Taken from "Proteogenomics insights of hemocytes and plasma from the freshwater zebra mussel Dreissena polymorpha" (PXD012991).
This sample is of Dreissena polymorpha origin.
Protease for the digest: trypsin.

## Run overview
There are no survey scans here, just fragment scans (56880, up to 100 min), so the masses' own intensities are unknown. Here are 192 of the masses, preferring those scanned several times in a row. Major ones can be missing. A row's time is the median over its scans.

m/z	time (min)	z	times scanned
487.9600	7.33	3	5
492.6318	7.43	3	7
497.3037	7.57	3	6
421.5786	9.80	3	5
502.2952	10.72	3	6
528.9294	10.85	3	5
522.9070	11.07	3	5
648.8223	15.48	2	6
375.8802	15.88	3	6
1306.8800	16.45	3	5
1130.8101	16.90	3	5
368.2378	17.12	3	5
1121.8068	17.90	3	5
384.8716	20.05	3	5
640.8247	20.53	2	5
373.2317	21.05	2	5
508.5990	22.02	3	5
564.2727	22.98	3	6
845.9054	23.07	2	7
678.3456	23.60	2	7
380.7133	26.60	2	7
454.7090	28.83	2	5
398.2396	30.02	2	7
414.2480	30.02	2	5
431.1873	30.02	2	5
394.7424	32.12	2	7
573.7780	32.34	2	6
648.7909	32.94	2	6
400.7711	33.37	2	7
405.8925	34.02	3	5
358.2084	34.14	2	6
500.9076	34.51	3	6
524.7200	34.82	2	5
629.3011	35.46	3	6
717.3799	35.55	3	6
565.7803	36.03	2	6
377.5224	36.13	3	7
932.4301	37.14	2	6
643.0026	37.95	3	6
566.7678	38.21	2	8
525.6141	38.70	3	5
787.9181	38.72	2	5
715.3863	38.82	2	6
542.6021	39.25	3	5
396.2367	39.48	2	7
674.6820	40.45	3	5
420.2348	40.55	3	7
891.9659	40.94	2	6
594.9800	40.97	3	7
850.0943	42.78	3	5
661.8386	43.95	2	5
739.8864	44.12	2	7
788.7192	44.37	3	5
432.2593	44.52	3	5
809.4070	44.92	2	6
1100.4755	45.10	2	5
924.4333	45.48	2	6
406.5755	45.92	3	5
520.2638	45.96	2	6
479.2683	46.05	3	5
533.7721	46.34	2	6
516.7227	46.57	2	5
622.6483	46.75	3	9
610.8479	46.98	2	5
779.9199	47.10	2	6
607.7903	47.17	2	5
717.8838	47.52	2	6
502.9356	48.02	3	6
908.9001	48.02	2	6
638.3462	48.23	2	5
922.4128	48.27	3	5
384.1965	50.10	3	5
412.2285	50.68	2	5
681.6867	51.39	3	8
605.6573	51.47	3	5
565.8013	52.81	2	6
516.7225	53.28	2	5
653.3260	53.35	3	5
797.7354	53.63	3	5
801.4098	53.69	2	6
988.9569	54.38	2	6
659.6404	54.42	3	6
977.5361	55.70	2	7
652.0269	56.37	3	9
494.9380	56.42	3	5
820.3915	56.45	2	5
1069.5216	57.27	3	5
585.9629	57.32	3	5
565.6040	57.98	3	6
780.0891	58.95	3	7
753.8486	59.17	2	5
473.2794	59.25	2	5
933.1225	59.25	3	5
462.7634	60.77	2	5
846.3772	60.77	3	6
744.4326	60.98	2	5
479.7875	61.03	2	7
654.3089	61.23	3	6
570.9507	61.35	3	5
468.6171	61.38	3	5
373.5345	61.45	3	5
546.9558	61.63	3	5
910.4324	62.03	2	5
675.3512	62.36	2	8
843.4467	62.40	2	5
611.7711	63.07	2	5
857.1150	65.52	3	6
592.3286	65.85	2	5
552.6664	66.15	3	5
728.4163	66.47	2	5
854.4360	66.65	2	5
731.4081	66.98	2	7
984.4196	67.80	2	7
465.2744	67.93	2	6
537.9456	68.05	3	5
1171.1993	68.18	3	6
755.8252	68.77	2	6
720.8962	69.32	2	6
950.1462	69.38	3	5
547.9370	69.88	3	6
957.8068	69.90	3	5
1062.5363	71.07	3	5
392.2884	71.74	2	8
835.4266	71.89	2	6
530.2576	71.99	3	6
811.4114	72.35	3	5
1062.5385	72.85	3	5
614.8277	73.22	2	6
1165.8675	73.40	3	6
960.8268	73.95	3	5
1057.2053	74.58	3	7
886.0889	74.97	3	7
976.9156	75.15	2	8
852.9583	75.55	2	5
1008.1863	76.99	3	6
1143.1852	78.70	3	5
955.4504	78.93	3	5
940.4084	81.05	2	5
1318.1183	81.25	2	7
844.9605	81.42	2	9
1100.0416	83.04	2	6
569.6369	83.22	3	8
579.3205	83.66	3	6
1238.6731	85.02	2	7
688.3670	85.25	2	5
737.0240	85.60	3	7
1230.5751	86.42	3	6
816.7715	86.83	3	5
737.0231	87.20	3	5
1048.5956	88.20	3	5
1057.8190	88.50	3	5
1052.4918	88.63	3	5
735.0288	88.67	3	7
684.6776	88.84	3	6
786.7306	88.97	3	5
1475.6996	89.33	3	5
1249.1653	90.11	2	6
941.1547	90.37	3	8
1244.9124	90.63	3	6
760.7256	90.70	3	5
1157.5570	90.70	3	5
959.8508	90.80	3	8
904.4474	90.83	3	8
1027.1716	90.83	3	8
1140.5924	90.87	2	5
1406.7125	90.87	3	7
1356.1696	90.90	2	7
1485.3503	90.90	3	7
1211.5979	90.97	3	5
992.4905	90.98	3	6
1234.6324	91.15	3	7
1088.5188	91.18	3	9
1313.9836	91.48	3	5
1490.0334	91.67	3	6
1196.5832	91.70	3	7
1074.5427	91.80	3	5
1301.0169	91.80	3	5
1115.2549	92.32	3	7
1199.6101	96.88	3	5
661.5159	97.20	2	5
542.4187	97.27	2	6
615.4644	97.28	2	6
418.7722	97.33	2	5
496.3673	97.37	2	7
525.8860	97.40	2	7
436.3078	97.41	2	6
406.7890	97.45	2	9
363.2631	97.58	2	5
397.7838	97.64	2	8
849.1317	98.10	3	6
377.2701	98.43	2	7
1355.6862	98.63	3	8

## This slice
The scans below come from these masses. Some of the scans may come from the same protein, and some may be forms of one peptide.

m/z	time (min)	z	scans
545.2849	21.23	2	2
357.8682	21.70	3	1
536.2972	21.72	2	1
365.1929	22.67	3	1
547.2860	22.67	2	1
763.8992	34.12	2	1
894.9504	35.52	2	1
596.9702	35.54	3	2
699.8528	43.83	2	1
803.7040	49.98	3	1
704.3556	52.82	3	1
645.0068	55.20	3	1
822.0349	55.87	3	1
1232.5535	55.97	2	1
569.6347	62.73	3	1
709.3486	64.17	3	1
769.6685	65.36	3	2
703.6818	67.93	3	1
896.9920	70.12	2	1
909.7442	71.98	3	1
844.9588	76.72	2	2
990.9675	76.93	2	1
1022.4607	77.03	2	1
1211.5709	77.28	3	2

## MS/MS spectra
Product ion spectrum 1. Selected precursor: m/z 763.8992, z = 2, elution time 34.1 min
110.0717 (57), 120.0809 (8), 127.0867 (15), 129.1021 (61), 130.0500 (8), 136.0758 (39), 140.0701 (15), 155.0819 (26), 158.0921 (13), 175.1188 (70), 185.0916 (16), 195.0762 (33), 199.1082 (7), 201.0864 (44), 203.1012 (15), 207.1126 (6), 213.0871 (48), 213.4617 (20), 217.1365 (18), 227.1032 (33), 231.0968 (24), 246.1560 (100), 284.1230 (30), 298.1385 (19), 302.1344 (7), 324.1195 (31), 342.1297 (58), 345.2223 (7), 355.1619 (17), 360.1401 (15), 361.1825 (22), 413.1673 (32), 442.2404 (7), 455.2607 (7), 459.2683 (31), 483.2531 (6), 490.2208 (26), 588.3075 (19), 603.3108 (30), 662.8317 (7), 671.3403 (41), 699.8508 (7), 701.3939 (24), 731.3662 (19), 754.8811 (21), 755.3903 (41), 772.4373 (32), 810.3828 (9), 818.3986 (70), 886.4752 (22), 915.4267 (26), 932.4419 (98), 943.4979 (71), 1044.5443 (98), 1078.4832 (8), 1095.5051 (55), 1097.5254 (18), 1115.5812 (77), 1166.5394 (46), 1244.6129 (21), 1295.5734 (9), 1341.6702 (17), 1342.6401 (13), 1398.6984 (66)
Sequences that fit:
* KGPEATGNALENGLR: 0.99
Protein: Ankyrin (DPMN_032705, A0A9D4RI74)
Explained peaks:
  175.12 y1
  345.22 y3
  459.27 y4
  588.31 y5
  701.39 y6
  772.44 y7
  886.48 y8
  943.50 y9
  1044.54 y10
  1115.58 y11
  1244.61 y12
  1341.67 y13
  671.34 y13²⁺
  1398.70 y14
  699.85 y14²⁺
  483.25 b5
  158.09 y1-NH3
  442.24 y4-NH3
  662.83 y13-NH3²⁺
  455.26 a5
  755.39 precursor-NH3²⁺
  284.12 int(GPE)
  298.14 int(PEA)
  302.13 int(EAT)
  355.16 int(GPEA)
Looks chimeric with: ETEAYNSQIEDAR (2+), giving b2 231.10, y2 246.16, b3 360.14, y3 361.18, y5 603.31, y6 731.37, y7 818.40, y8 932.44, y9 1095.51, y10 1166.54

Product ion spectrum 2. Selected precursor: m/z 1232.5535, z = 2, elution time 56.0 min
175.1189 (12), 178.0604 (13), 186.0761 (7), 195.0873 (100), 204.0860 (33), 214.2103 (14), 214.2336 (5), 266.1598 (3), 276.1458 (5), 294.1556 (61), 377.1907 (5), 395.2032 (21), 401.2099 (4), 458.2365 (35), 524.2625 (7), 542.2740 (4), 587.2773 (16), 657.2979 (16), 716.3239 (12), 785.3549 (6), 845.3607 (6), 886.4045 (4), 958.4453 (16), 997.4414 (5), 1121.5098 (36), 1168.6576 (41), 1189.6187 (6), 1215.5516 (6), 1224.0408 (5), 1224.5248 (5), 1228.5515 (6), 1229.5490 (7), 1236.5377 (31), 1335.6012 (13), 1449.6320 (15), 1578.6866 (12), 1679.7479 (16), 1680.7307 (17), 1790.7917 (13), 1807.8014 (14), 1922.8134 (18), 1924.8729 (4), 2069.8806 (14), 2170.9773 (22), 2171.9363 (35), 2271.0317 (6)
Sequences that fit:
* GHVTFDQTENVDYLEEEGPER: 0.99
Protein: Ankyrin (DPMN_032705, A0A9D4RI74)
Explained peaks:
  175.12 y1
  401.21 y3
  458.24 y4
  587.28 y5
  716.32 y6
  845.36 y7
  958.45 y8
  1121.51 y9
  1236.54 y10
  1335.60 y11
  1449.63 y12
  1578.69 y13
  1679.75 y14
  1807.80 y15
  1922.81 y16
  2069.88 y17
  195.09 b2
  294.16 b3
  395.20 b4
  542.27 b5
  657.30 b6
  785.35 b7
  886.40 b8
  1228.55 b11
  276.15 b3-H2O
  377.19 b4-H2O
  524.26 b5-H2O
  997.44 b9-H2O
  266.16 a3
  1224.04 precursor-NH3²⁺
  1229.55 b11+i

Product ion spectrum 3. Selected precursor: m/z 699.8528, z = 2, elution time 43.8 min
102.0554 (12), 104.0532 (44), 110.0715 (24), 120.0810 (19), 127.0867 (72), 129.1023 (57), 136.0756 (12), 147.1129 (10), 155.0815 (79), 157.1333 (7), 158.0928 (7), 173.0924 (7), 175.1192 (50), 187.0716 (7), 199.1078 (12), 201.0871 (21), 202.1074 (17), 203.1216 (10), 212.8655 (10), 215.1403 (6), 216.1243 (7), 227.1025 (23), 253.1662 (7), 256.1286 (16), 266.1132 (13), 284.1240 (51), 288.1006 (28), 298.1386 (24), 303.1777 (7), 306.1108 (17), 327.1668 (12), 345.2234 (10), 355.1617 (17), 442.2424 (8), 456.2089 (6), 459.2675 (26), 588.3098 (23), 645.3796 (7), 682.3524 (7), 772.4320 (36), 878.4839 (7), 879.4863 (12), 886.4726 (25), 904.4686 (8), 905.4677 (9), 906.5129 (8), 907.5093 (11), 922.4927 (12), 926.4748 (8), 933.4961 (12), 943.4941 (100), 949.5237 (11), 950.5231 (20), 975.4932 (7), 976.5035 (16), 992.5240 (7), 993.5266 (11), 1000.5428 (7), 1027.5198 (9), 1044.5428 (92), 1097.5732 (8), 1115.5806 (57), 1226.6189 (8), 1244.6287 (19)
Compared with scan 1, this peptide measures about 128.09 Da lighter. The peaks in common include that scan's y4, y5, y7, y8, y9, y10, y11 and y12. Shifted by that mass: scan 1's b5 to 355.16 (b4 here).
Sequences that fit:
* GPEATGNALENGLR: 0.99
Protein: Ankyrin (DPMN_032705, A0A9D4RI74)
Explained peaks:
  175.12 y1
  345.22 y3
  459.27 y4
  588.31 y5
  772.43 y7
  886.47 y8
  943.49 y9
  1044.54 y10
  1115.58 y11
  1244.63 y12
  155.08 b2
  284.12 b3
  355.16 b4
  456.21 b5
  158.09 y1-NH3
  442.24 y4-NH3
  926.47 y9-NH3
  1027.52 y10-NH3
  1097.57 y11-H2O
  1226.62 y12-H2O
  266.11 b3-H2O
  127.09 a2
  256.13 a3
  327.17 a4
  173.09 int(AT)
  199.11 int(PE-CO)
  201.09 int(EA)
  227.10 int(PE)
  298.14 int(PEA)
  102.06 immonium E

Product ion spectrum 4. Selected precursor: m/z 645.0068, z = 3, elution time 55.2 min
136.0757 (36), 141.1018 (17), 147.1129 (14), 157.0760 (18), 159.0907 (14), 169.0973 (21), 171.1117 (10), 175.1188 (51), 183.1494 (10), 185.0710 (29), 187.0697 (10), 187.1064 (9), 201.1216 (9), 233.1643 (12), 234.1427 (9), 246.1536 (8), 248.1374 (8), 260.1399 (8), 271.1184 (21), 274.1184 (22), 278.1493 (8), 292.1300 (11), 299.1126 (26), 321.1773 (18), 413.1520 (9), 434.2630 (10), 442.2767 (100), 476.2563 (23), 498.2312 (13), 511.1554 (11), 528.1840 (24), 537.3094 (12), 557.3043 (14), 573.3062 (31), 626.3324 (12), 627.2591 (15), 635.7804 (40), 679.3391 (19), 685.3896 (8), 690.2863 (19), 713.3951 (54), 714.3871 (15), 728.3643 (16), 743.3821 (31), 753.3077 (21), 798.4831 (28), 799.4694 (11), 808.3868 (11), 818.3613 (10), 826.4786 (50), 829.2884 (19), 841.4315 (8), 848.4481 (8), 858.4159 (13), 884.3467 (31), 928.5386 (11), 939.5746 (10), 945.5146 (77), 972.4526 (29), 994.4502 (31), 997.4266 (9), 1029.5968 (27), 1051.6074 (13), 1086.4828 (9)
Sequences that fit:
* VRIESQLIGEEGGMISSK: 0.99
Protein: Ankyrin (DPMN_032705, A0A9D4RI74)
Explained peaks:
  147.11 y1
  234.14 y2
  321.18 y3
  434.26 y4
  679.34 y7
  808.39 y8
  994.45 y10
  713.40 b6
  826.48 b7
  841.43 b16-H2O²⁺
  798.48 a7

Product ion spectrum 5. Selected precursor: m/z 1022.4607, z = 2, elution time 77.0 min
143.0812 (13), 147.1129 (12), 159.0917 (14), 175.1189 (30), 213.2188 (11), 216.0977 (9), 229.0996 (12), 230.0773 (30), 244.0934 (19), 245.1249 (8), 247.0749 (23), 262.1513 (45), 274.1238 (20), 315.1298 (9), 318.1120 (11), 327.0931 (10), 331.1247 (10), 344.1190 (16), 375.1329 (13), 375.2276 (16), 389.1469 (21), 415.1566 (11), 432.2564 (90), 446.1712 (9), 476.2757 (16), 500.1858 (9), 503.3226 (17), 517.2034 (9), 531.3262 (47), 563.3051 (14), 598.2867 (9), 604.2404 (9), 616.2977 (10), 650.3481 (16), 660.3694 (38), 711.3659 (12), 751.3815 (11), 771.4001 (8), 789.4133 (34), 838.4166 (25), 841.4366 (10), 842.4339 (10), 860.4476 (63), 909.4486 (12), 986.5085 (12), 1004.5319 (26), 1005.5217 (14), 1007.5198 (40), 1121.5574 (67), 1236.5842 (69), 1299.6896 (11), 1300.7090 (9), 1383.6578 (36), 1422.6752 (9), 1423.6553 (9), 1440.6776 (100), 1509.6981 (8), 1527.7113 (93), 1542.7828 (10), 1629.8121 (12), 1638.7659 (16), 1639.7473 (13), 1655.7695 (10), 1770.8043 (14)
Sequences that fit:
* AAMDQSGFDNFAEEVGISR: 0.99
Protein: Ankyrin (DPMN_032705, A0A9D4RI74)
Explained peaks:
  175.12 y1
  262.15 y2
  432.26 y4
  531.33 y5
  660.37 y6
  789.41 y7
  860.45 y8
  1007.52 y9
  1121.56 y10
  1236.58 y11
  1383.66 y12
  1440.68 y13
  1527.71 y14
  1655.77 y15
  1770.80 y16
  143.08 b2
  274.12 b3
  389.15 b4
  517.20 b5
  604.24 b6
  245.12 y2-NH3
  771.40 y7-H2O
  842.43 y8-H2O
  1422.68 y13-H2O
  1423.66 y13-NH3
  1509.70 y14-H2O
  500.19 b5-NH3
  216.10 int(QS)
  230.08 int(DN)
  244.09 int(DQ)
  247.07 int(MD)
  318.11 int(AMD)
  331.12 int(DQS)
  375.13 int(MDQ)
  446.17 int(AMDQ)

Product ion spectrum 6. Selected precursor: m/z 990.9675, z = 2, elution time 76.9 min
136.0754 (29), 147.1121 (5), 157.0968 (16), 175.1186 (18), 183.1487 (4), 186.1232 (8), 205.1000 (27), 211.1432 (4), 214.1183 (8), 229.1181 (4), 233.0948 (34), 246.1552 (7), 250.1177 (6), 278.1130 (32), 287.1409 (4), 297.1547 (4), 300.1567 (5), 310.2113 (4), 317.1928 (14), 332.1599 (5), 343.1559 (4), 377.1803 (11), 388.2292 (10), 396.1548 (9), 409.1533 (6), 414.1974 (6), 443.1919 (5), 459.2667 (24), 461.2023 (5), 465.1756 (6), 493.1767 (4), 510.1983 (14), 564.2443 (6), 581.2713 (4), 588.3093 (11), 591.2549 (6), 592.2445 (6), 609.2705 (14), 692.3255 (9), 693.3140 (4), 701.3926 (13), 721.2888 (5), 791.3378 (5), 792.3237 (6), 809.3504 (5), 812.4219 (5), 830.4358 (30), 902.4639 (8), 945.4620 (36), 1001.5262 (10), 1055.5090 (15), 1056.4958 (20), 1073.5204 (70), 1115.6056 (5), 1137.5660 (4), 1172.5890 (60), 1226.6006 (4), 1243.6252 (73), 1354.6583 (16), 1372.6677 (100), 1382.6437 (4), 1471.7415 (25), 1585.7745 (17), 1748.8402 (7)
Sequences that fit:
* TMYNVEAVQDELEAAAAR: 0.99
Protein: Ankyrin (DPMN_032705, A0A9D4RI74)
Explained peaks:
  175.12 y1
  246.16 y2
  317.19 y3
  388.23 y4
  459.27 y5
  588.31 y6
  701.39 y7
  830.44 y8
  945.46 y9
  1073.52 y10
  1172.59 y11
  1243.63 y12
  1372.67 y13
  1471.74 y14
  1585.77 y15
  1748.84 y16
  233.09 b2
  396.15 b3
  510.20 b4
  609.27 b5
  809.35 b7
  812.42 y8-H2O
  1055.51 y10-H2O
  1056.50 y10-NH3
  1226.60 y12-NH3
  1354.66 y13-H2O
  493.18 b4-NH3
  591.25 b5-H2O
  592.24 b5-NH3
  721.29 b6-NH3
  791.34 b7-H2O
  792.32 b7-NH3
  205.10 a2
  581.27 a5
  186.12 int(NV-CO)
  214.12 int(NV)
  229.12 int(VE)
  250.12 int(YN-CO)
  278.11 int(YN)
  300.16 int(VEA)
  377.18 int(YNV)
  409.15 int(MYN)
  414.20 int(NVEA)
  136.08 immonium Y

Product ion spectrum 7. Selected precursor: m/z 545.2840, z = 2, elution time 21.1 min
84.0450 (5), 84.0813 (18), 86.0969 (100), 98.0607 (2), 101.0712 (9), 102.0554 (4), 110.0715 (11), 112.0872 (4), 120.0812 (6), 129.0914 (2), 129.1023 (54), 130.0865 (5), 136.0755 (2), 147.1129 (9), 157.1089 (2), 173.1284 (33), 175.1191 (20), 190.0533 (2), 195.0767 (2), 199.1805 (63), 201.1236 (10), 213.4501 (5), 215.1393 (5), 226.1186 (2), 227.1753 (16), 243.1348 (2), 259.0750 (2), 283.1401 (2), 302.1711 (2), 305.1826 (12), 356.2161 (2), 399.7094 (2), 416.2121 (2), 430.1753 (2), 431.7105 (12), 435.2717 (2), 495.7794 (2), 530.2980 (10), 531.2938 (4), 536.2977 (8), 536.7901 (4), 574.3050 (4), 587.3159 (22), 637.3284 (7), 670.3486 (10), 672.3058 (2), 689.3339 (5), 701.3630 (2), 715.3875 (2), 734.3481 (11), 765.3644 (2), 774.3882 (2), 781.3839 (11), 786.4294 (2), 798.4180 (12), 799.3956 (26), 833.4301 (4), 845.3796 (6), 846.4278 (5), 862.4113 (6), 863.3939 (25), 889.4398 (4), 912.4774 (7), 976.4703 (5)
Sequences that fit:
* IIEM(+15.99)GPQGTK: 0.99
Protein: Ankyrin (DPMN_032705, A0A9D4RI74)
Explained peaks:
  147.11 y1
  305.18 y3
  530.30 y5
  587.32 y6
  734.35 y7
  863.39 y8
  976.47 y9
  227.18 b2
  356.22 b3
  129.10 y1-H2O
  130.09 y1-NH3
  416.21 y4-NH3
  670.35 y7-CH4SO
  799.40 y8-CH4SO
  845.38 y8-H2O
  912.48 y9-CH4SO
  199.18 a2
  215.14 int(IE-CO)
  226.12 int(PQ)
  243.13 int(IE)
  283.14 int(GPQ)
  430.18 int(M(+15.99)GPQ)
  84.05 immonium E-H2O
  84.08 immonium K-NH3
  86.10 immonium L/I
  101.07 immonium Q
  102.06 immonium E

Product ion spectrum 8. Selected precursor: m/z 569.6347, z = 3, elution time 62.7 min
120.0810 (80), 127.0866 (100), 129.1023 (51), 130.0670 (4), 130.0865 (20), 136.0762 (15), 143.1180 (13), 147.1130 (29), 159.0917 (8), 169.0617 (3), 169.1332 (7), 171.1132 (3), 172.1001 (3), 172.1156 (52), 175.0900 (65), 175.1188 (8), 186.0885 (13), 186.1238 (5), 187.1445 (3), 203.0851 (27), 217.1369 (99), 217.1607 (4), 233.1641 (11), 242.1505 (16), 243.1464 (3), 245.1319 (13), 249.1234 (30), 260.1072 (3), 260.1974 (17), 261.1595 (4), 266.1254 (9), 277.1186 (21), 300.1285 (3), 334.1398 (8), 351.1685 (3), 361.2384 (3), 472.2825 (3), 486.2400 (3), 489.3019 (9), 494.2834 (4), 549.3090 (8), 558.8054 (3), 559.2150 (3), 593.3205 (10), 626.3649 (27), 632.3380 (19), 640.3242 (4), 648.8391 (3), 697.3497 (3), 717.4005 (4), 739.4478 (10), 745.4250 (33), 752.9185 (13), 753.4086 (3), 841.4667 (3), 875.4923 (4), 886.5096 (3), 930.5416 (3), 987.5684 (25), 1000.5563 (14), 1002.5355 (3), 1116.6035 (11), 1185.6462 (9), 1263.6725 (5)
Sequences that fit:
* AMAGIFEGGKPVASMLK: 0.99
Protein: Ankyrin (DPMN_032705, A0A9D4RI74)
Explained peaks:
  147.11 y1
  260.20 y2
  549.31 y5
  745.43 y7
  930.54 y9
  987.57 y10
  494.28 y10²⁺
  1116.60 y11
  558.81 y11²⁺
  1263.67 y12
  632.34 y12²⁺
  717.40 y14²⁺
  752.92 y15²⁺
  203.09 b2
  129.10 y1-H2O
  130.09 y1-NH3
  175.09 a2
  242.15 int(AGI)
  243.15 int(GGK)
  260.11 int(MAG)
  334.14 int(FEG)
  486.24 int(PVASM)
  120.08 immonium F

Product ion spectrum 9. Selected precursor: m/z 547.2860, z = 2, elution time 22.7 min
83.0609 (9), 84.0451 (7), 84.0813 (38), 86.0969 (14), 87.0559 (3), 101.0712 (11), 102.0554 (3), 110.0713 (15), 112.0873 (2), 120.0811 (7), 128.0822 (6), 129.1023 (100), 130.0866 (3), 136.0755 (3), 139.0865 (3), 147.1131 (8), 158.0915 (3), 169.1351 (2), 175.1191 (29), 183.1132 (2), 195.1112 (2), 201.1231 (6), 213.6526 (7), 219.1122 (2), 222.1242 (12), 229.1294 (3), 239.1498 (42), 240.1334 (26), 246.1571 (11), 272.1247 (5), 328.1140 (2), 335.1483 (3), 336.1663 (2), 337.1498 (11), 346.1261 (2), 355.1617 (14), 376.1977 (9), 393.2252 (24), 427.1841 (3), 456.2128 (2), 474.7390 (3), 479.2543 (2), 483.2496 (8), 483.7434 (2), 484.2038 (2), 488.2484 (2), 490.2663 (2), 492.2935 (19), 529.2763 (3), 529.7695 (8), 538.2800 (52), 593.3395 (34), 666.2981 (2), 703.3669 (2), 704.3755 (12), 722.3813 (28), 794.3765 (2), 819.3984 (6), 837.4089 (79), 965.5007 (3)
Sequences that fit:
* QKDETVFAR: 0.99
Protein: Ankyrin (DPMN_032705, A0A9D4RI74)
Explained peaks:
  175.12 y1
  246.16 y2
  393.23 y3
  492.29 y4
  593.34 y5
  722.38 y6
  837.41 y7
  965.50 y8
  483.25 y8²⁺
  158.09 y1-NH3
  229.13 y2-NH3
  376.20 y3-NH3
  704.38 y6-H2O
  819.40 y7-H2O
  474.74 y8-NH3²⁺
  239.15 b2-H2O
  240.13 b2-NH3
  355.16 b3-NH3
  484.20 b4-NH3
  101.07 a1
  538.28 precursor-H2O²⁺
  183.11 int(TV-H2O)
  201.12 int(TV)
  219.11 int(FA)
  328.11 int(DET-H2O)
  346.13 int(DET)
  84.05 immonium E-H2O
  84.08 immonium K-NH3
  102.06 immonium E
  112.09 immonium R-NH3
  120.08 immonium F

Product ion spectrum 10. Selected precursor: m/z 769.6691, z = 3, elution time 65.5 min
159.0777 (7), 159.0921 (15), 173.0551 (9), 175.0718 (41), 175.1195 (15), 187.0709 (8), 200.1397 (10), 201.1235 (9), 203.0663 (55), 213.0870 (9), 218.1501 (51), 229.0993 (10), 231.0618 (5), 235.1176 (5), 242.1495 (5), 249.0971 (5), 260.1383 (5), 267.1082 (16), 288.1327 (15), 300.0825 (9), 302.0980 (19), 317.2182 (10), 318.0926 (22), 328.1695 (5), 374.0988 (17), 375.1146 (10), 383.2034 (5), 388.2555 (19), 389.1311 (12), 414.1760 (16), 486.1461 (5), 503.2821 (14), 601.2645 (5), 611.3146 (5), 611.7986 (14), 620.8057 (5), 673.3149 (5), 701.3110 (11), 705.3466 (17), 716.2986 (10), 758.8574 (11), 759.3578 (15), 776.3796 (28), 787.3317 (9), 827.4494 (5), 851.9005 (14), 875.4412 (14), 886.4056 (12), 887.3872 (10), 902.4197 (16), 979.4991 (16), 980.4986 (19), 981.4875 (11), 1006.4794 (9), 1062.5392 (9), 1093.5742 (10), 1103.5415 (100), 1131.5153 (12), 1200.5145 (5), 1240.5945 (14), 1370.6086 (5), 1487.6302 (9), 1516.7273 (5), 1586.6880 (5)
Sequences that fit:
* SDDGETWFEHPMVASDDAVAK: 0.99
Protein: Ankyrin (DPMN_032705, A0A9D4RI74)
Explained peaks:
  218.15 y2
  317.22 y3
  388.26 y4
  503.28 y5
  705.35 y7
  776.38 y8
  875.44 y9
  1006.48 y10
  1103.54 y11
  1240.59 y12
  620.81 y12²⁺
  758.86 y14²⁺
  851.90 y15²⁺
  902.42 y16²⁺
  203.07 b2
  318.09 b3
  375.11 b4
  200.14 y2-H2O
  201.12 y2-NH3
  759.36 y8-NH3
  611.80 y12-H2O²⁺
  300.08 b3-H2O
  486.15 b5-H2O
  175.07 a2
  159.08 int(AS)
  173.06 int(DG)
  187.07 int(GE)
  229.10 int(PM)
  231.06 int(DD)
  235.12 int(HP)
  242.15 int(AVA)
  249.10 int(EH-H2O)
  260.14 int(TW-CO)
  267.11 int(EH)
  288.13 int(TW)
  302.10 int(DGE)
  328.17 int(PMV)
  389.13 int(ASDD)
  414.18 int(FEH)
  601.26 int(PMVASD)
  159.09 immonium W

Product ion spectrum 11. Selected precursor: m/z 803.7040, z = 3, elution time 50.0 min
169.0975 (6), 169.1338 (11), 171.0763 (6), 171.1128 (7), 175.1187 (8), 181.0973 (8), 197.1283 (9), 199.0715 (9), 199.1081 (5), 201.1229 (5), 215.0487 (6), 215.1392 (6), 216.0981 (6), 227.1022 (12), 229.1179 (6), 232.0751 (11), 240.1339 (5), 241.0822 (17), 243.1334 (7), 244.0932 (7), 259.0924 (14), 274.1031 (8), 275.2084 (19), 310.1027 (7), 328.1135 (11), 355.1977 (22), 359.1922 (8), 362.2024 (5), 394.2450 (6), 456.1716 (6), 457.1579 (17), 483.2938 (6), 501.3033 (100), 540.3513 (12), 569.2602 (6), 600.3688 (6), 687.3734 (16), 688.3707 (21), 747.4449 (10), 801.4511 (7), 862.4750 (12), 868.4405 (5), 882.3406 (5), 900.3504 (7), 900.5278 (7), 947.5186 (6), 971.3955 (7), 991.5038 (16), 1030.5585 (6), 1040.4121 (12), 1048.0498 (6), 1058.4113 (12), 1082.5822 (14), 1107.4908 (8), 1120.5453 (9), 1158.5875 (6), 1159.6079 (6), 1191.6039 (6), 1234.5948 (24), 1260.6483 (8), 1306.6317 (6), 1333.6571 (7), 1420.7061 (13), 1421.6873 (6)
Sequences that fit:
* QSEELEDSASVNEEDFVPEKK: 0.99
Protein: Ankyrin (DPMN_032705, A0A9D4RI74)
Explained peaks:
  275.21 y2
  501.30 y4
  600.37 y5
  747.44 y6
  862.48 y7
  991.50 y8
  1120.55 y9
  1234.59 y10
  1333.66 y11
  1420.71 y12
  216.10 b2
  483.29 y4-H2O
  199.07 b2-NH3
  328.11 b3-NH3
  456.17 b4-H2O
  457.16 b4-NH3
  569.26 b5-H2O
  900.35 b8-H2O
  971.40 b9-H2O
  1058.41 b10-H2O
  169.13 int(VP-CO)
  197.13 int(VP)
  199.11 int(PE-CO)
  215.14 int(EL-CO)
  227.10 int(PE)
  241.08 int(EE-H2O)
  243.13 int(EL)
  244.09 int(NE)
  259.09 int(EE)
  274.10 int(DSA)
  355.20 int(PEK)

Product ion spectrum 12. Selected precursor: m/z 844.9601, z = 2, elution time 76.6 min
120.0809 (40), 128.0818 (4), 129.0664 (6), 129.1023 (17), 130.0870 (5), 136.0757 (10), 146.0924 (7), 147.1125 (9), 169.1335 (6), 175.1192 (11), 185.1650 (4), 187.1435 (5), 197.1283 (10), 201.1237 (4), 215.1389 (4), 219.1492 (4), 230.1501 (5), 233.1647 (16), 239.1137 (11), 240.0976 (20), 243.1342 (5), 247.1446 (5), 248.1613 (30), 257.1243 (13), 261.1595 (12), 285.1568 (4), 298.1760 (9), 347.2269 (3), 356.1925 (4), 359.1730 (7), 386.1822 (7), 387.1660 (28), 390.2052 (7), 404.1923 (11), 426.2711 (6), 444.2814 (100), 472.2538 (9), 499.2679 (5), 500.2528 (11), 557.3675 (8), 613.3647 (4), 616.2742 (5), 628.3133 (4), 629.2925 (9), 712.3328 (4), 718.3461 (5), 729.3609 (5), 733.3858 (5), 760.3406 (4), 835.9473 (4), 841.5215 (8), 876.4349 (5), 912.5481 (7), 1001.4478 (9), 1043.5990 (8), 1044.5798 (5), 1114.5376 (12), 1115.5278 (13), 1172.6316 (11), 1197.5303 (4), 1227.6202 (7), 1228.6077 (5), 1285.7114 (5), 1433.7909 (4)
Sequences that fit:
* QQFIEMAGNLIPVTK: 0.99
Protein: Ankyrin (DPMN_032705, A0A9D4RI74)
Explained peaks:
  147.11 y1
  248.16 y2
  347.23 y3
  444.28 y4
  557.37 y5
  841.52 y8
  912.55 y9
  1043.60 y10
  1172.63 y11
  1285.71 y12
  257.12 b2
  404.19 b3
  129.10 y1-H2O
  130.09 y1-NH3
  230.15 y2-H2O
  426.27 y4-H2O
  239.11 b2-H2O
  240.10 b2-NH3
  386.18 b3-H2O
  387.17 b3-NH3
  499.27 b4-H2O
  500.25 b4-NH3
  628.31 b5-H2O
  629.29 b5-NH3
  760.34 b6-NH3
  1001.45 b9-H2O
  1114.54 b10-H2O
  1115.53 b10-NH3
  1227.62 b11-H2O
  1228.61 b11-NH3
  835.95 precursor-H2O²⁺
  129.07 int(AG)
  169.13 int(PV-CO)
  197.13 int(PV)
  201.12 int(VT)
  215.14 int(IE-CO)
  233.16 int(FI-CO)
  243.13 int(IE)
  261.16 int(FI)
  285.16 int(GNL)
  298.18 int(PVT)
  356.19 int(AGNL)
  390.21 int(FIE)
  120.08 immonium F

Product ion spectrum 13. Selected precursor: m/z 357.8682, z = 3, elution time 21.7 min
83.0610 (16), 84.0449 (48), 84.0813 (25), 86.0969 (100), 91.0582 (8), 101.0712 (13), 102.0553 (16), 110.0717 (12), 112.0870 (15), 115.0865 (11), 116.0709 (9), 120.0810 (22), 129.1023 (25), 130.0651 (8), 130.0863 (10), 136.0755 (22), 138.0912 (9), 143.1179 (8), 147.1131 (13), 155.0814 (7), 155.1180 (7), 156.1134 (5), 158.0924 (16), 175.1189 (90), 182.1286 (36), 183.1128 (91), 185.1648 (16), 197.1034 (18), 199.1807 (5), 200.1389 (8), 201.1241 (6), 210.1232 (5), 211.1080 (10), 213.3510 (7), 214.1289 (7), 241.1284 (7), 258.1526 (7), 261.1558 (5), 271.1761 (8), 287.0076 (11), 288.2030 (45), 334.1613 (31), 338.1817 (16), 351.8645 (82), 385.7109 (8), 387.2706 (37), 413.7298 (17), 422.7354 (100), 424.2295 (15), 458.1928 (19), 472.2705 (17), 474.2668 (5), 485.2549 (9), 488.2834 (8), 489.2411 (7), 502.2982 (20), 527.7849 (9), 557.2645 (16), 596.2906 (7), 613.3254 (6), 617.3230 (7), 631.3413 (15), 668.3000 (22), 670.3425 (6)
Sequences that fit:
* QVGREDVIR: 0.99
Protein: Ankyrin (DPMN_032705, A0A9D4RI74)
Explained peaks:
  175.12 y1
  288.20 y2
  387.27 y3
  502.30 y4
  631.34 y5
  422.74 y7²⁺
  472.27 y8²⁺
  158.09 y1-NH3
  271.18 y2-NH3
  613.33 y5-H2O
  385.71 y6-NH3²⁺
  413.73 y7-H2O²⁺
  210.12 b2-H2O
  211.11 b2-NH3
  424.23 b4-NH3
  668.30 b6-NH3
  334.16 b6-H2O²⁺
  101.07 a1
  200.14 a2
  351.86 precursor-H2O³⁺
  214.13 int(GR)
  84.04 immonium E-H2O
  86.10 immonium L/I
  102.06 immonium E
  112.09 immonium R-NH3

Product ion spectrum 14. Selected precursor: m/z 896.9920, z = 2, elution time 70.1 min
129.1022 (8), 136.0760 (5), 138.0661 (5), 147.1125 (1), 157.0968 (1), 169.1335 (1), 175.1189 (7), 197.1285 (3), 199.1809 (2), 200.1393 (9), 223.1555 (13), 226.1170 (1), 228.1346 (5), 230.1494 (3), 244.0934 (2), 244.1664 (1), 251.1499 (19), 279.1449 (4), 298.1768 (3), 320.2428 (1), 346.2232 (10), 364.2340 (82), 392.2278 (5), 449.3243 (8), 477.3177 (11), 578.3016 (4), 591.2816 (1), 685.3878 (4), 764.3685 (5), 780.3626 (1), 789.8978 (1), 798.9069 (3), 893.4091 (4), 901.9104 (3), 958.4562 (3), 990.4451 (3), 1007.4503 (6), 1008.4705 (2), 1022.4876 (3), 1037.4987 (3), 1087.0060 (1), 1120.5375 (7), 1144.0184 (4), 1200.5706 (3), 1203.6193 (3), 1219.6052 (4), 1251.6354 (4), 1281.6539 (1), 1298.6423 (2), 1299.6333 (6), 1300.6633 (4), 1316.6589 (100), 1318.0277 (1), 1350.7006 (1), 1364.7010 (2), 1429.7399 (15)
Sequences that fit:
* LLHLPVLNEGEAFANR: 0.99
Protein: Ankyrin (DPMN_032705, A0A9D4RI74)
Explained peaks:
  175.12 y1
  578.30 y5
  764.37 y7
  893.41 y8
  1007.45 y9
  1120.54 y10
  1219.61 y11
  1316.66 y12
  1429.74 y13
  364.23 b3
  477.32 b4
  1298.64 y12-H2O
  1299.63 y12-NH3
  346.22 b3-H2O
  199.18 a2
  449.32 a4
  169.13 int(PV-CO)
  197.13 int(PV)
  200.14 int(LN-CO)
  223.16 int(LH-CO)
  228.13 int(LN)
  244.09 int(NE)
  251.15 int(LH)

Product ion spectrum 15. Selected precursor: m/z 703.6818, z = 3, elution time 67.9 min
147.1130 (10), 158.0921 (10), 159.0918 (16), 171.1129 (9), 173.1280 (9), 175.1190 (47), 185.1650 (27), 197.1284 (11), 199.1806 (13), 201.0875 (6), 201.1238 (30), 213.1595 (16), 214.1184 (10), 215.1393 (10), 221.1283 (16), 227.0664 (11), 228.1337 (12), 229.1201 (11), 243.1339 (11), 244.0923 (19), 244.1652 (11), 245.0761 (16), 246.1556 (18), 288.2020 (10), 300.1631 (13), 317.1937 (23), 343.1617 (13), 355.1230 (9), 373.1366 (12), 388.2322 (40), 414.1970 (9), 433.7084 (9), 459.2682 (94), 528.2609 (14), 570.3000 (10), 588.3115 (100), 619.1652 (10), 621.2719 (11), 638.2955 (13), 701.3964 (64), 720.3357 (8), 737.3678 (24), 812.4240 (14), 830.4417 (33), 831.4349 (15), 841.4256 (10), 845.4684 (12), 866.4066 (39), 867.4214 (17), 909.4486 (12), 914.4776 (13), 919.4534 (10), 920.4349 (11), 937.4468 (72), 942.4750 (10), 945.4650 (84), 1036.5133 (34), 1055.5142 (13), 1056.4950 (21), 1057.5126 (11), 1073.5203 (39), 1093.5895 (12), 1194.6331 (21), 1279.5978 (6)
Relative to scan 6, this peptide measures about 128.10 Da heavier. Shared peaks include that scan's y3, y4, y5, y6, y7, y8, y9 and y10. Moved by the same mass: that scan's b4 to 638.30 (b5 here), b5 to 737.37 (b6 here), b7 to 937.45 (b8 here).
Sequences that fit:
* KTMYNVEAVQDELEAAAAR: 0.99
Protein: Ankyrin (DPMN_032705, A0A9D4RI74)
Explained peaks:
  175.12 y1
  246.16 y2
  317.19 y3
  388.23 y4
  459.27 y5
  588.31 y6
  701.40 y7
  830.44 y8
  945.47 y9
  1073.52 y10
  638.30 b5
  737.37 b6
  866.41 b7
  433.71 b7²⁺
  937.45 b8
  1036.51 b9
  1279.60 b11
  158.09 y1-NH3
  300.16 y3-NH3
  570.30 y6-H2O
  812.42 y8-H2O
  1055.51 y10-H2O
  1056.50 y10-NH3
  528.26 y10-H2O²⁺
  621.27 b5-NH3
  720.34 b6-NH3
  909.45 a8
  171.11 int(AV)
  201.09 int(EA)
  201.12 int(VE-CO)
  214.12 int(NV)
  215.14 int(EL-CO)
  227.07 int(DE-H2O)
  228.13 int(VQ)
  229.12 int(VE)
  243.13 int(EL)
  244.09 int(QD)
  245.08 int(DE)
  343.16 int(NVE)
  355.12 int(QDE-H2O)
  373.14 int(QDE)
  414.20 int(NVEA)

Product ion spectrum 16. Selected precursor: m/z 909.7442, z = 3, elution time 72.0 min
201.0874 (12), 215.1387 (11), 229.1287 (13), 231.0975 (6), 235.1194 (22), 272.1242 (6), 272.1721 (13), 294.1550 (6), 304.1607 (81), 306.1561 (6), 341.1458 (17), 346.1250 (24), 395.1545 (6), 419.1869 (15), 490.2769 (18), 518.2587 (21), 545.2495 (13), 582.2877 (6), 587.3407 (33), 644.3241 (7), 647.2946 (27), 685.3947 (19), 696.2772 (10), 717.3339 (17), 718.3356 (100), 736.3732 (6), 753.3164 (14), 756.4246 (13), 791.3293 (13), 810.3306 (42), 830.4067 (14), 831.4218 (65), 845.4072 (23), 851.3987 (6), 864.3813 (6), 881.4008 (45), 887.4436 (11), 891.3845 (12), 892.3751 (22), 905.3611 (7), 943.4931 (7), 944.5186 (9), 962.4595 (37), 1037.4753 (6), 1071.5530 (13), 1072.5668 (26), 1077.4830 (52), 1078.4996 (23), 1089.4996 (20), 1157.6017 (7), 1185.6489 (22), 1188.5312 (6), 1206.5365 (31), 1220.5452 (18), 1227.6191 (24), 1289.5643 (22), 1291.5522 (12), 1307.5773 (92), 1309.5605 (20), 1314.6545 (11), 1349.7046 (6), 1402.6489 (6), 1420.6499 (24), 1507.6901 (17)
Sequences that fit:
* IAPHAPSEGDNMSITEDMIAEVDER: 0.99
Protein: Ankyrin (DPMN_032705, A0A9D4RI74)
Explained peaks:
  304.16 y2
  419.19 y3
  518.26 y4
  647.29 y5
  718.34 y6
  831.42 y7
  962.46 y8
  1077.48 y9
  1206.54 y10
  1507.69 y13
  490.28 b5
  1089.50 b11
  545.25 b11²⁺
  1220.55 b12
  1307.58 b13
  1420.65 b14
  1188.53 y10-H2O
  1289.56 b13-H2O
  1402.65 b14-H2O
  201.09 int(AE)
  215.14 int(IT)
  231.10 int(TE)
  235.12 int(PH)
  306.16 int(APH)
  346.13 int(TED)

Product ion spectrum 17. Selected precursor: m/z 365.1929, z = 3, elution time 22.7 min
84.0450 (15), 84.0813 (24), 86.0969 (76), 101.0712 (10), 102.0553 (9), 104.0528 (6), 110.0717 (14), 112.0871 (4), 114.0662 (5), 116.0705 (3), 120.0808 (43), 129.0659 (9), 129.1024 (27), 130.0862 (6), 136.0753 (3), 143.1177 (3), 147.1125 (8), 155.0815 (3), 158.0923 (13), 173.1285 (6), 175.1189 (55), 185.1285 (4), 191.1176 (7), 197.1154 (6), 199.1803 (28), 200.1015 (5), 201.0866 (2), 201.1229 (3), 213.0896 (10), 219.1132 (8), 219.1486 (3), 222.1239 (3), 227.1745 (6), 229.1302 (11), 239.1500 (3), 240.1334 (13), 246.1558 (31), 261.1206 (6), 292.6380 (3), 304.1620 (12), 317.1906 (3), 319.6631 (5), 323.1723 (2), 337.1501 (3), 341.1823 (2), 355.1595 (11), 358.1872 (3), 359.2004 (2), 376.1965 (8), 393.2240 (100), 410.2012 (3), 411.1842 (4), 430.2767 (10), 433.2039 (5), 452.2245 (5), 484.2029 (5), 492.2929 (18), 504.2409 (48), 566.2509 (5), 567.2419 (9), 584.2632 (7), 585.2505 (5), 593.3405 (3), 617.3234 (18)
Same neutral mass as scan 9, in a different charge state and at about the same time. The peaks in common include scan 9's y1, y2, y3, y4 and y5.
Sequences that fit:
* QKDETVFAR: 0.99
Protein: Ankyrin (DPMN_032705, A0A9D4RI74)
Explained peaks:
  175.12 y1
  246.16 y2
  393.22 y3
  197.12 y3²⁺
  492.29 y4
  593.34 y5
  158.09 y1-NH3
  229.13 y2-NH3
  376.20 y3-NH3
  410.20 y7-H2O²⁺
  239.15 b2-H2O
  240.13 b2-NH3
  120.08 b2-H2O²⁺
  355.16 b3-NH3
  484.20 b4-NH3
  584.26 b5-H2O
  585.25 b5-NH3
  292.64 b5-H2O²⁺
  101.07 a1
  173.13 int(TV-CO)
  191.12 int(FA-CO)
  201.12 int(TV)
  219.11 int(FA)
  84.05 immonium E-H2O
  84.08 immonium K-NH3
  102.06 immonium E
  112.09 immonium R-NH3

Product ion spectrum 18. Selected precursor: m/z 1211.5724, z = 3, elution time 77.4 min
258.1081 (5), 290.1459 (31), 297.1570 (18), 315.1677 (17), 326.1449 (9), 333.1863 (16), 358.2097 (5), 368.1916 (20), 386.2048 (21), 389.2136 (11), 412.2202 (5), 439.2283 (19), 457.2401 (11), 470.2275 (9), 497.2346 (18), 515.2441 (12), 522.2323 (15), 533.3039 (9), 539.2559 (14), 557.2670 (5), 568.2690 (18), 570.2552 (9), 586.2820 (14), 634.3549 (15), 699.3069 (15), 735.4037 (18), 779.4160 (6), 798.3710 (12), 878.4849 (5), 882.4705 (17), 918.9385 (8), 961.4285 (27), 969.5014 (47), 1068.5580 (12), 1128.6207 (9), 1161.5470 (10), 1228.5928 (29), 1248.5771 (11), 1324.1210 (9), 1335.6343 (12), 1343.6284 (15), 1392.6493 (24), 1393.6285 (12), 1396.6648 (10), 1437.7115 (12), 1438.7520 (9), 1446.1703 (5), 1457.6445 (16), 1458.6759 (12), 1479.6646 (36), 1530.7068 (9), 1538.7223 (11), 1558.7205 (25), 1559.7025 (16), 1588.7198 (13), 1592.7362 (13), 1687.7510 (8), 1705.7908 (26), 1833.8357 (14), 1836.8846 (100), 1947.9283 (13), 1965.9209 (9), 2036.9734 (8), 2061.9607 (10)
Sequences that fit:
* GGANASVWEDITENKNLQFTNDC(+57.02)VSFTTTVSAR: 0.90
Protein: Ankyrin (DPMN_032705, A0A9D4RI74)
Explained peaks:
  333.19 y3
  533.30 y5
  634.35 y6
  735.40 y7
  882.47 y8
  969.50 y9
  1068.56 y10
  1228.59 y11
  1343.63 y12
  1558.72 y14
  1705.79 y15
  1833.84 y16
  1538.72 y26²⁺
  557.27 b7
  1687.75 y15-H2O
  539.26 b7-H2O
  1592.74 b29-NH3²⁺

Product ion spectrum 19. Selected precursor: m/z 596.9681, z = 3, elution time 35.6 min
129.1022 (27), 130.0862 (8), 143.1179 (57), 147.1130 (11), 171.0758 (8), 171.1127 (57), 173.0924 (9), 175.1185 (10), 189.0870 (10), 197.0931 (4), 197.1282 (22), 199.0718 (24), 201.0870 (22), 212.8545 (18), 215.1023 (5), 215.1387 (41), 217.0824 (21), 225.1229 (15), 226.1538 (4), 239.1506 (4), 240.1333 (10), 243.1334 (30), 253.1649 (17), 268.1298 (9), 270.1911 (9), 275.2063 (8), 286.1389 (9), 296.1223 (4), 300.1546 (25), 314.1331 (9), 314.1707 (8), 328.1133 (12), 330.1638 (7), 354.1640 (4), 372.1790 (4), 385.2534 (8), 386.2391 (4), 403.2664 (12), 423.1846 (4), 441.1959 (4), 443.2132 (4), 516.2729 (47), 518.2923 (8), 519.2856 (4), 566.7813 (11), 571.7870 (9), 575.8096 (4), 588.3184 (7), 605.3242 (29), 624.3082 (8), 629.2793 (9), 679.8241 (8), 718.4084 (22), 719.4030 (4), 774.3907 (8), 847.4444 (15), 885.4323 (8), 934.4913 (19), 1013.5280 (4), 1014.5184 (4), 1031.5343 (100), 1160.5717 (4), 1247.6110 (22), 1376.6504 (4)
Sequences that fit:
* VAELESEPSELSDQKK: 0.99
Protein: Ankyrin (DPMN_032705, A0A9D4RI74)
Explained peaks:
  147.11 y1
  275.21 y2
  403.27 y3
  518.29 y4
  605.32 y5
  718.41 y6
  847.44 y7
  934.49 y8
  1031.53 y9
  516.27 y9²⁺
  1160.57 y10
  1247.61 y11
  624.31 y11²⁺
  1376.65 y12
  171.11 b2
  300.15 b3
  129.10 y1-H2O
  130.09 y1-NH3
  385.25 y3-H2O
  386.24 y3-NH3
  1013.53 y9-H2O
  1014.52 y9-NH3
  571.79 y10-H2O²⁺
  679.82 y12-H2O²⁺
  143.12 a2
  173.09 int(AE-CO)
  189.09 int(ES-CO)
  199.07 int(ES-H2O)
  201.09 int(AE)
  215.14 int(EL-CO)
  217.08 int(ES)
  225.12 int(EL-H2O)
  243.13 int(EL)
  296.12 int(SEP-H2O)
  314.13 int(SEP)
  314.17 int(AEL)
  330.16 int(LES)
  354.16 int(ELE-H2O)
  372.18 int(ELE)
  443.21 int(AELE)
  629.28 int(PSELSD)

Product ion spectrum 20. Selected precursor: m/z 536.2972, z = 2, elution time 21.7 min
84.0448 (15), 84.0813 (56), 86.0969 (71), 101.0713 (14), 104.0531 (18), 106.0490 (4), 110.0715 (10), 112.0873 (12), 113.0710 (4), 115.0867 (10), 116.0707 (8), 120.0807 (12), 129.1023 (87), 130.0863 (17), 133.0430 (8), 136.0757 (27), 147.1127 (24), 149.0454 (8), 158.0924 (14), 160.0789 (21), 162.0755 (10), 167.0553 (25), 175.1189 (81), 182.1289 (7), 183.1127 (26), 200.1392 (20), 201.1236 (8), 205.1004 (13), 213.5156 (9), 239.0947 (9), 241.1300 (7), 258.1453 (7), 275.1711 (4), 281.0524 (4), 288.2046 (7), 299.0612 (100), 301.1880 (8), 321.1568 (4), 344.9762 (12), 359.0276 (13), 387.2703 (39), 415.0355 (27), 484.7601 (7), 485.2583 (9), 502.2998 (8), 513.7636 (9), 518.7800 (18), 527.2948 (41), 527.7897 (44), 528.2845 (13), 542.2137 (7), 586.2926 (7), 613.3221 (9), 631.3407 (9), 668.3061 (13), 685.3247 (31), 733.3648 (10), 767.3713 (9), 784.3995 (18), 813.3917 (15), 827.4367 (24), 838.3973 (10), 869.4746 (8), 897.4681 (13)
The same neutral mass as scan 13, in a different charge state and at about the same time. The peaks in common include that scan's y1, y2, y3, y4 and y5.
Sequences that fit:
* QVGREDVIR: 0.98
Protein: Ankyrin (DPMN_032705, A0A9D4RI74)
Explained peaks:
  175.12 y1
  288.20 y2
  387.27 y3
  502.30 y4
  631.34 y5
  685.32 b6
  784.40 b7
  897.47 b8
  158.09 y1-NH3
  613.32 y5-H2O
  827.44 y7-NH3
  668.31 b6-NH3
  767.37 b7-NH3
  101.07 a1
  200.14 a2
  527.29 precursor-H2O²⁺
  527.79 precursor-NH3²⁺
  84.04 immonium E-H2O
  86.10 immonium L/I
  112.09 immonium R-NH3

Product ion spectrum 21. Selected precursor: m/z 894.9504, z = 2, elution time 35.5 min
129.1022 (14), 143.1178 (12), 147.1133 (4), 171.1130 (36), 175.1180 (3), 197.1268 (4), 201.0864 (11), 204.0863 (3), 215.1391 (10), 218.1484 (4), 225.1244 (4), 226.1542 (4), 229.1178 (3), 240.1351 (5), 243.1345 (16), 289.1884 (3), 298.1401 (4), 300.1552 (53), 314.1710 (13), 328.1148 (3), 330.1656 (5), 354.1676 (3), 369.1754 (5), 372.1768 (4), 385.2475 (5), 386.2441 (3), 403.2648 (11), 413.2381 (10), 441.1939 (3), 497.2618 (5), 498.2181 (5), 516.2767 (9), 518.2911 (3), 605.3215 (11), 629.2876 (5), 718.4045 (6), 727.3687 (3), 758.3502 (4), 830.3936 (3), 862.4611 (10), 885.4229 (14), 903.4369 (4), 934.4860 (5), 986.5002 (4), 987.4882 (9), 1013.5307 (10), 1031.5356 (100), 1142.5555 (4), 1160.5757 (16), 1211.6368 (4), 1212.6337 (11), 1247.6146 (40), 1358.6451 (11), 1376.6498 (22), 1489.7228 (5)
Same neutral mass as scan 19, in a different charge state and at about the same time. Shared peaks include scan 19's y5, y6, y8, y9, y9²⁺, y10, y11 and y12.
Sequences that fit:
* VAELESEPSELSDQKK: 0.99
Protein: Ankyrin (DPMN_032705, A0A9D4RI74)
Explained peaks:
  147.11 y1
  403.26 y3
  518.29 y4
  605.32 y5
  718.40 y6
  934.49 y8
  1031.54 y9
  516.28 y9²⁺
  1160.58 y10
  1247.61 y11
  1376.65 y12
  1489.72 y13
  171.11 b2
  300.16 b3
  413.24 b4
  758.35 b7
  129.10 y1-H2O
  386.24 y3-NH3
  1013.53 y9-H2O
  1142.56 y10-H2O
  1358.65 y12-H2O
  143.12 a2
  201.09 int(AE)
  215.14 int(EL-CO)
  225.12 int(EL-H2O)
  243.13 int(EL)
  314.17 int(AEL)
  330.17 int(LES)
  354.17 int(ELE-H2O)
  372.18 int(ELE)

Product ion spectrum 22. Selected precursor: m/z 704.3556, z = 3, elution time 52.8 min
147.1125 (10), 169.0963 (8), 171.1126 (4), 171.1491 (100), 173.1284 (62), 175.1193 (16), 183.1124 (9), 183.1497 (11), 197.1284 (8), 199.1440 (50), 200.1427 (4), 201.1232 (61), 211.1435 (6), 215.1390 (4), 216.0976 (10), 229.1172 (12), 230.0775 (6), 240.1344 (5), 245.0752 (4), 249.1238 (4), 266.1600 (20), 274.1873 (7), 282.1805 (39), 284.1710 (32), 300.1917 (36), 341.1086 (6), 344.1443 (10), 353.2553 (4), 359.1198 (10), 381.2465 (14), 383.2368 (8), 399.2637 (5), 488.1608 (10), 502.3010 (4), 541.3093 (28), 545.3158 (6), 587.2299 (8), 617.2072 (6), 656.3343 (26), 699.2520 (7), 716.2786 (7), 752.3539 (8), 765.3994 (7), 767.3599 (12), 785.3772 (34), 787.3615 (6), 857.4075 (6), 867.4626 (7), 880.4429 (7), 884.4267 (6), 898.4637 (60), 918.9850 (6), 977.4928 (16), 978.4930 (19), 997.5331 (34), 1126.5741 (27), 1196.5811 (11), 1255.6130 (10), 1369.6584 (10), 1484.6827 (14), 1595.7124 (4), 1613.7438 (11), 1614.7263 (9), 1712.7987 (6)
Sequences that fit:
* VVTVVEDNEEVLEDGTVHK: 0.99
Protein: Ankyrin (DPMN_032705, A0A9D4RI74)
Explained peaks:
  147.11 y1
  284.17 y2
  383.24 y3
  541.31 y5
  656.33 y6
  785.38 y7
  898.46 y8
  997.53 y9
  1126.57 y10
  1255.61 y11
  1369.66 y12
  1484.68 y13
  1613.74 y14
  1712.80 y15
  199.14 b2
  300.19 b3
  399.26 b4
  266.16 y2-H2O
  767.36 y7-H2O
  880.44 y8-H2O
  1595.71 y14-H2O
  282.18 b3-H2O
  381.25 b4-H2O
  171.15 a2
  173.13 int(VT-CO)
  183.11 int(VT-H2O)
  201.12 int(VT)
  229.12 int(VE)
  230.08 int(DN)
  245.08 int(ED)
  341.11 int(EDN-H2O)
  344.14 int(VED)
  359.12 int(EDN)
  488.16 int(EDNE)

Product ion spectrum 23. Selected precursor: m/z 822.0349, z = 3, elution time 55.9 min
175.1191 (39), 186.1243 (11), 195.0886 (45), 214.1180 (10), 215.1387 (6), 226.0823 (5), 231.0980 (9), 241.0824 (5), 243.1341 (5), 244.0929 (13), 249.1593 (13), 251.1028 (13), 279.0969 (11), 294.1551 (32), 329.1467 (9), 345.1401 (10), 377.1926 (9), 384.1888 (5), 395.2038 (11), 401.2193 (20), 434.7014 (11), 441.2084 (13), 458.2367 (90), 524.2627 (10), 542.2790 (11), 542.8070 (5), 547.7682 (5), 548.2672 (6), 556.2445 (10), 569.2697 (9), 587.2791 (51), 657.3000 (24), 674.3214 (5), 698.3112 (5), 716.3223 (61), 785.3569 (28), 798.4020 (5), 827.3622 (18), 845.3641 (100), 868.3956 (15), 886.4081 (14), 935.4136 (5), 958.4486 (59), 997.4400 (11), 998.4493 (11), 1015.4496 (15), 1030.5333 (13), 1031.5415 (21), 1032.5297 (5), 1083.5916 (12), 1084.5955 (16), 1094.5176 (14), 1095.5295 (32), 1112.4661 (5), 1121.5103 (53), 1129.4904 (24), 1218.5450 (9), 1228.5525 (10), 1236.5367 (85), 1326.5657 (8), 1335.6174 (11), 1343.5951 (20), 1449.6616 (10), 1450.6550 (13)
Same neutral mass as scan 2, at another charge and at about the same time. Recurring here: scan 2's y5, y6, y7, y8, y9, y10, y11 and y12.
Sequences that fit:
* GHVTFDQTENVDYLEEEGPER: 0.99
Protein: Ankyrin (DPMN_032705, A0A9D4RI74)
Explained peaks:
  175.12 y1
  401.22 y3
  458.24 y4
  587.28 y5
  716.32 y6
  845.36 y7
  958.45 y8
  1121.51 y9
  1236.54 y10
  1335.62 y11
  1449.66 y12
  195.09 b2
  294.16 b3
  395.20 b4
  542.28 b5
  657.30 b6
  785.36 b7
  886.41 b8
  1015.45 b9
  1129.49 b10
  1228.55 b11
  1343.60 b12
  384.19 y3-NH3
  441.21 y4-NH3
  569.27 y5-H2O
  698.31 y6-H2O
  827.36 y7-H2O
  377.19 b4-H2O
  524.26 b5-H2O
  868.40 b8-H2O
  434.70 b8-H2O²⁺
  997.44 b9-H2O
  1112.47 b10-NH3
  556.24 b10-H2O²⁺
  1326.57 b12-NH3
  186.12 int(NV-CO)
  214.12 int(NV)
  215.14 int(LE-CO)
  231.10 int(TE)
  243.13 int(LE)
  244.09 int(DQ)
  251.10 int(DY-CO)
  279.10 int(DY)
  329.15 int(NVD)
  345.14 int(DQT)
  998.45 b9-H2O+i
  1450.66 y12+i

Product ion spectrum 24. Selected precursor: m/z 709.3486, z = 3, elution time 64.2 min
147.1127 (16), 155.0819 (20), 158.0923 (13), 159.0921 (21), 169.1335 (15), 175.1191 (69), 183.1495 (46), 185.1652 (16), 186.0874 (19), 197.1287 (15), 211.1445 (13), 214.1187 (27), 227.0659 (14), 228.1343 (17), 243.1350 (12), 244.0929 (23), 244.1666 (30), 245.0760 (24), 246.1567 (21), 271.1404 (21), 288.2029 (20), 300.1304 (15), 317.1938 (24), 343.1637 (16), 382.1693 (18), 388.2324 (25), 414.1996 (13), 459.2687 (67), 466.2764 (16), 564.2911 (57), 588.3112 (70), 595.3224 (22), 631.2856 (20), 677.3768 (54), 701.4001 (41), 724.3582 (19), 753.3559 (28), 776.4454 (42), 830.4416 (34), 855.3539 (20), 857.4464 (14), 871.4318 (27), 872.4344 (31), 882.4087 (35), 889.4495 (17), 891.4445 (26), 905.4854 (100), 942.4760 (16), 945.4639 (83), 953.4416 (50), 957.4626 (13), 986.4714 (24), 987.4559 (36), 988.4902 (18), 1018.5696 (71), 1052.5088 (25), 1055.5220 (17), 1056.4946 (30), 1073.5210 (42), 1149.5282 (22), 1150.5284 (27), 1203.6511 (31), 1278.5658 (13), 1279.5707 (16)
Sequences that fit:
* KTM(+15.99)YNVEAVQDELEAAAAR via the M+1 peak: 0.99
Protein: Ankyrin (DPMN_032705, A0A9D4RI74)
Explained peaks:
  175.12 y1
  246.16 y2
  317.19 y3
  388.23 y4
  459.27 y5
  588.31 y6
  701.40 y7
  830.44 y8
  945.46 y9
  1073.52 y10
  753.36 b6
  882.41 b7
  953.44 b8
  1052.51 b9
  158.09 y1-NH3
  1055.52 y10-H2O
  1056.49 y10-NH3
  889.45 b8-CH4SO
  1278.57 b11-NH3
  214.12 int(AAA)
  343.16 int(NVE)
  414.20 int(NVEA)
  1279.57 b11-NH3+i

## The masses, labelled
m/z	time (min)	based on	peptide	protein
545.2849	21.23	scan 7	IIEM(+15.99)GPQGTK	Ankyrin (A0A9D4RI74)
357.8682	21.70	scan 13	QVGREDVIR	Ankyrin (A0A9D4RI74)
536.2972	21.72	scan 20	QVGREDVIR	Ankyrin (A0A9D4RI74)
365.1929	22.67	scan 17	QKDETVFAR	Ankyrin (A0A9D4RI74)
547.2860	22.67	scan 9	QKDETVFAR	Ankyrin (A0A9D4RI74)
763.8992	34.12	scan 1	KGPEATGNALENGLR	Ankyrin (A0A9D4RI74)
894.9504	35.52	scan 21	VAELESEPSELSDQKK	Ankyrin (A0A9D4RI74)
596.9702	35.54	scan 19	VAELESEPSELSDQKK	Ankyrin (A0A9D4RI74)
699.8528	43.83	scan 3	GPEATGNALENGLR	Ankyrin (A0A9D4RI74)
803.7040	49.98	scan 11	QSEELEDSASVNEEDFVPEKK	Ankyrin (A0A9D4RI74)
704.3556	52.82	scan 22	VVTVVEDNEEVLEDGTVHK	Ankyrin (A0A9D4RI74)
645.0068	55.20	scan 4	VRIESQLIGEEGGMISSK	Ankyrin (A0A9D4RI74)
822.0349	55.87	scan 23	GHVTFDQTENVDYLEEEGPER	Ankyrin (A0A9D4RI74)
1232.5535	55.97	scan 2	GHVTFDQTENVDYLEEEGPER	Ankyrin (A0A9D4RI74)
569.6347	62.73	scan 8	AMAGIFEGGKPVASMLK	Ankyrin (A0A9D4RI74)
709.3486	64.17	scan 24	KTM(+15.99)YNVEAVQDELEAAAAR via the M+1 peak	Ankyrin (A0A9D4RI74)
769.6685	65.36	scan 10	SDDGETWFEHPMVASDDAVAK	Ankyrin (A0A9D4RI74)
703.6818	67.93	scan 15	KTMYNVEAVQDELEAAAAR	Ankyrin (A0A9D4RI74)
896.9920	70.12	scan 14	LLHLPVLNEGEAFANR	Ankyrin (A0A9D4RI74)
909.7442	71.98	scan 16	IAPHAPSEGDNMSITEDMIAEVDER	Ankyrin (A0A9D4RI74)
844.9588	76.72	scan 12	QQFIEMAGNLIPVTK	Ankyrin (A0A9D4RI74)
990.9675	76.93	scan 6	TMYNVEAVQDELEAAAAR	Ankyrin (A0A9D4RI74)
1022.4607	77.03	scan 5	AAMDQSGFDNFAEEVGISR	Ankyrin (A0A9D4RI74)
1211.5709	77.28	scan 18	GGANASVWEDITENKNLQFTNDC(+57.02)VSFTTTVSAR	Ankyrin (A0A9D4RI74)

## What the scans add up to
- Scans 1, 2, 3, 4, 5, 6, 7, 8, 9, 10, 11, 12, 13, 14, 15, 16, 17, 18, 19, 20, 21, 22, 23 and 24: 19 peptides of Ankyrin (DPMN_032705, A0A9D4RI74). These scans cover residues 54-79, 106-143, 173-190, 282-314, 396-410, 564-625, 666-690, 693-708, 734-763 and 914-953 of its 1336 residues.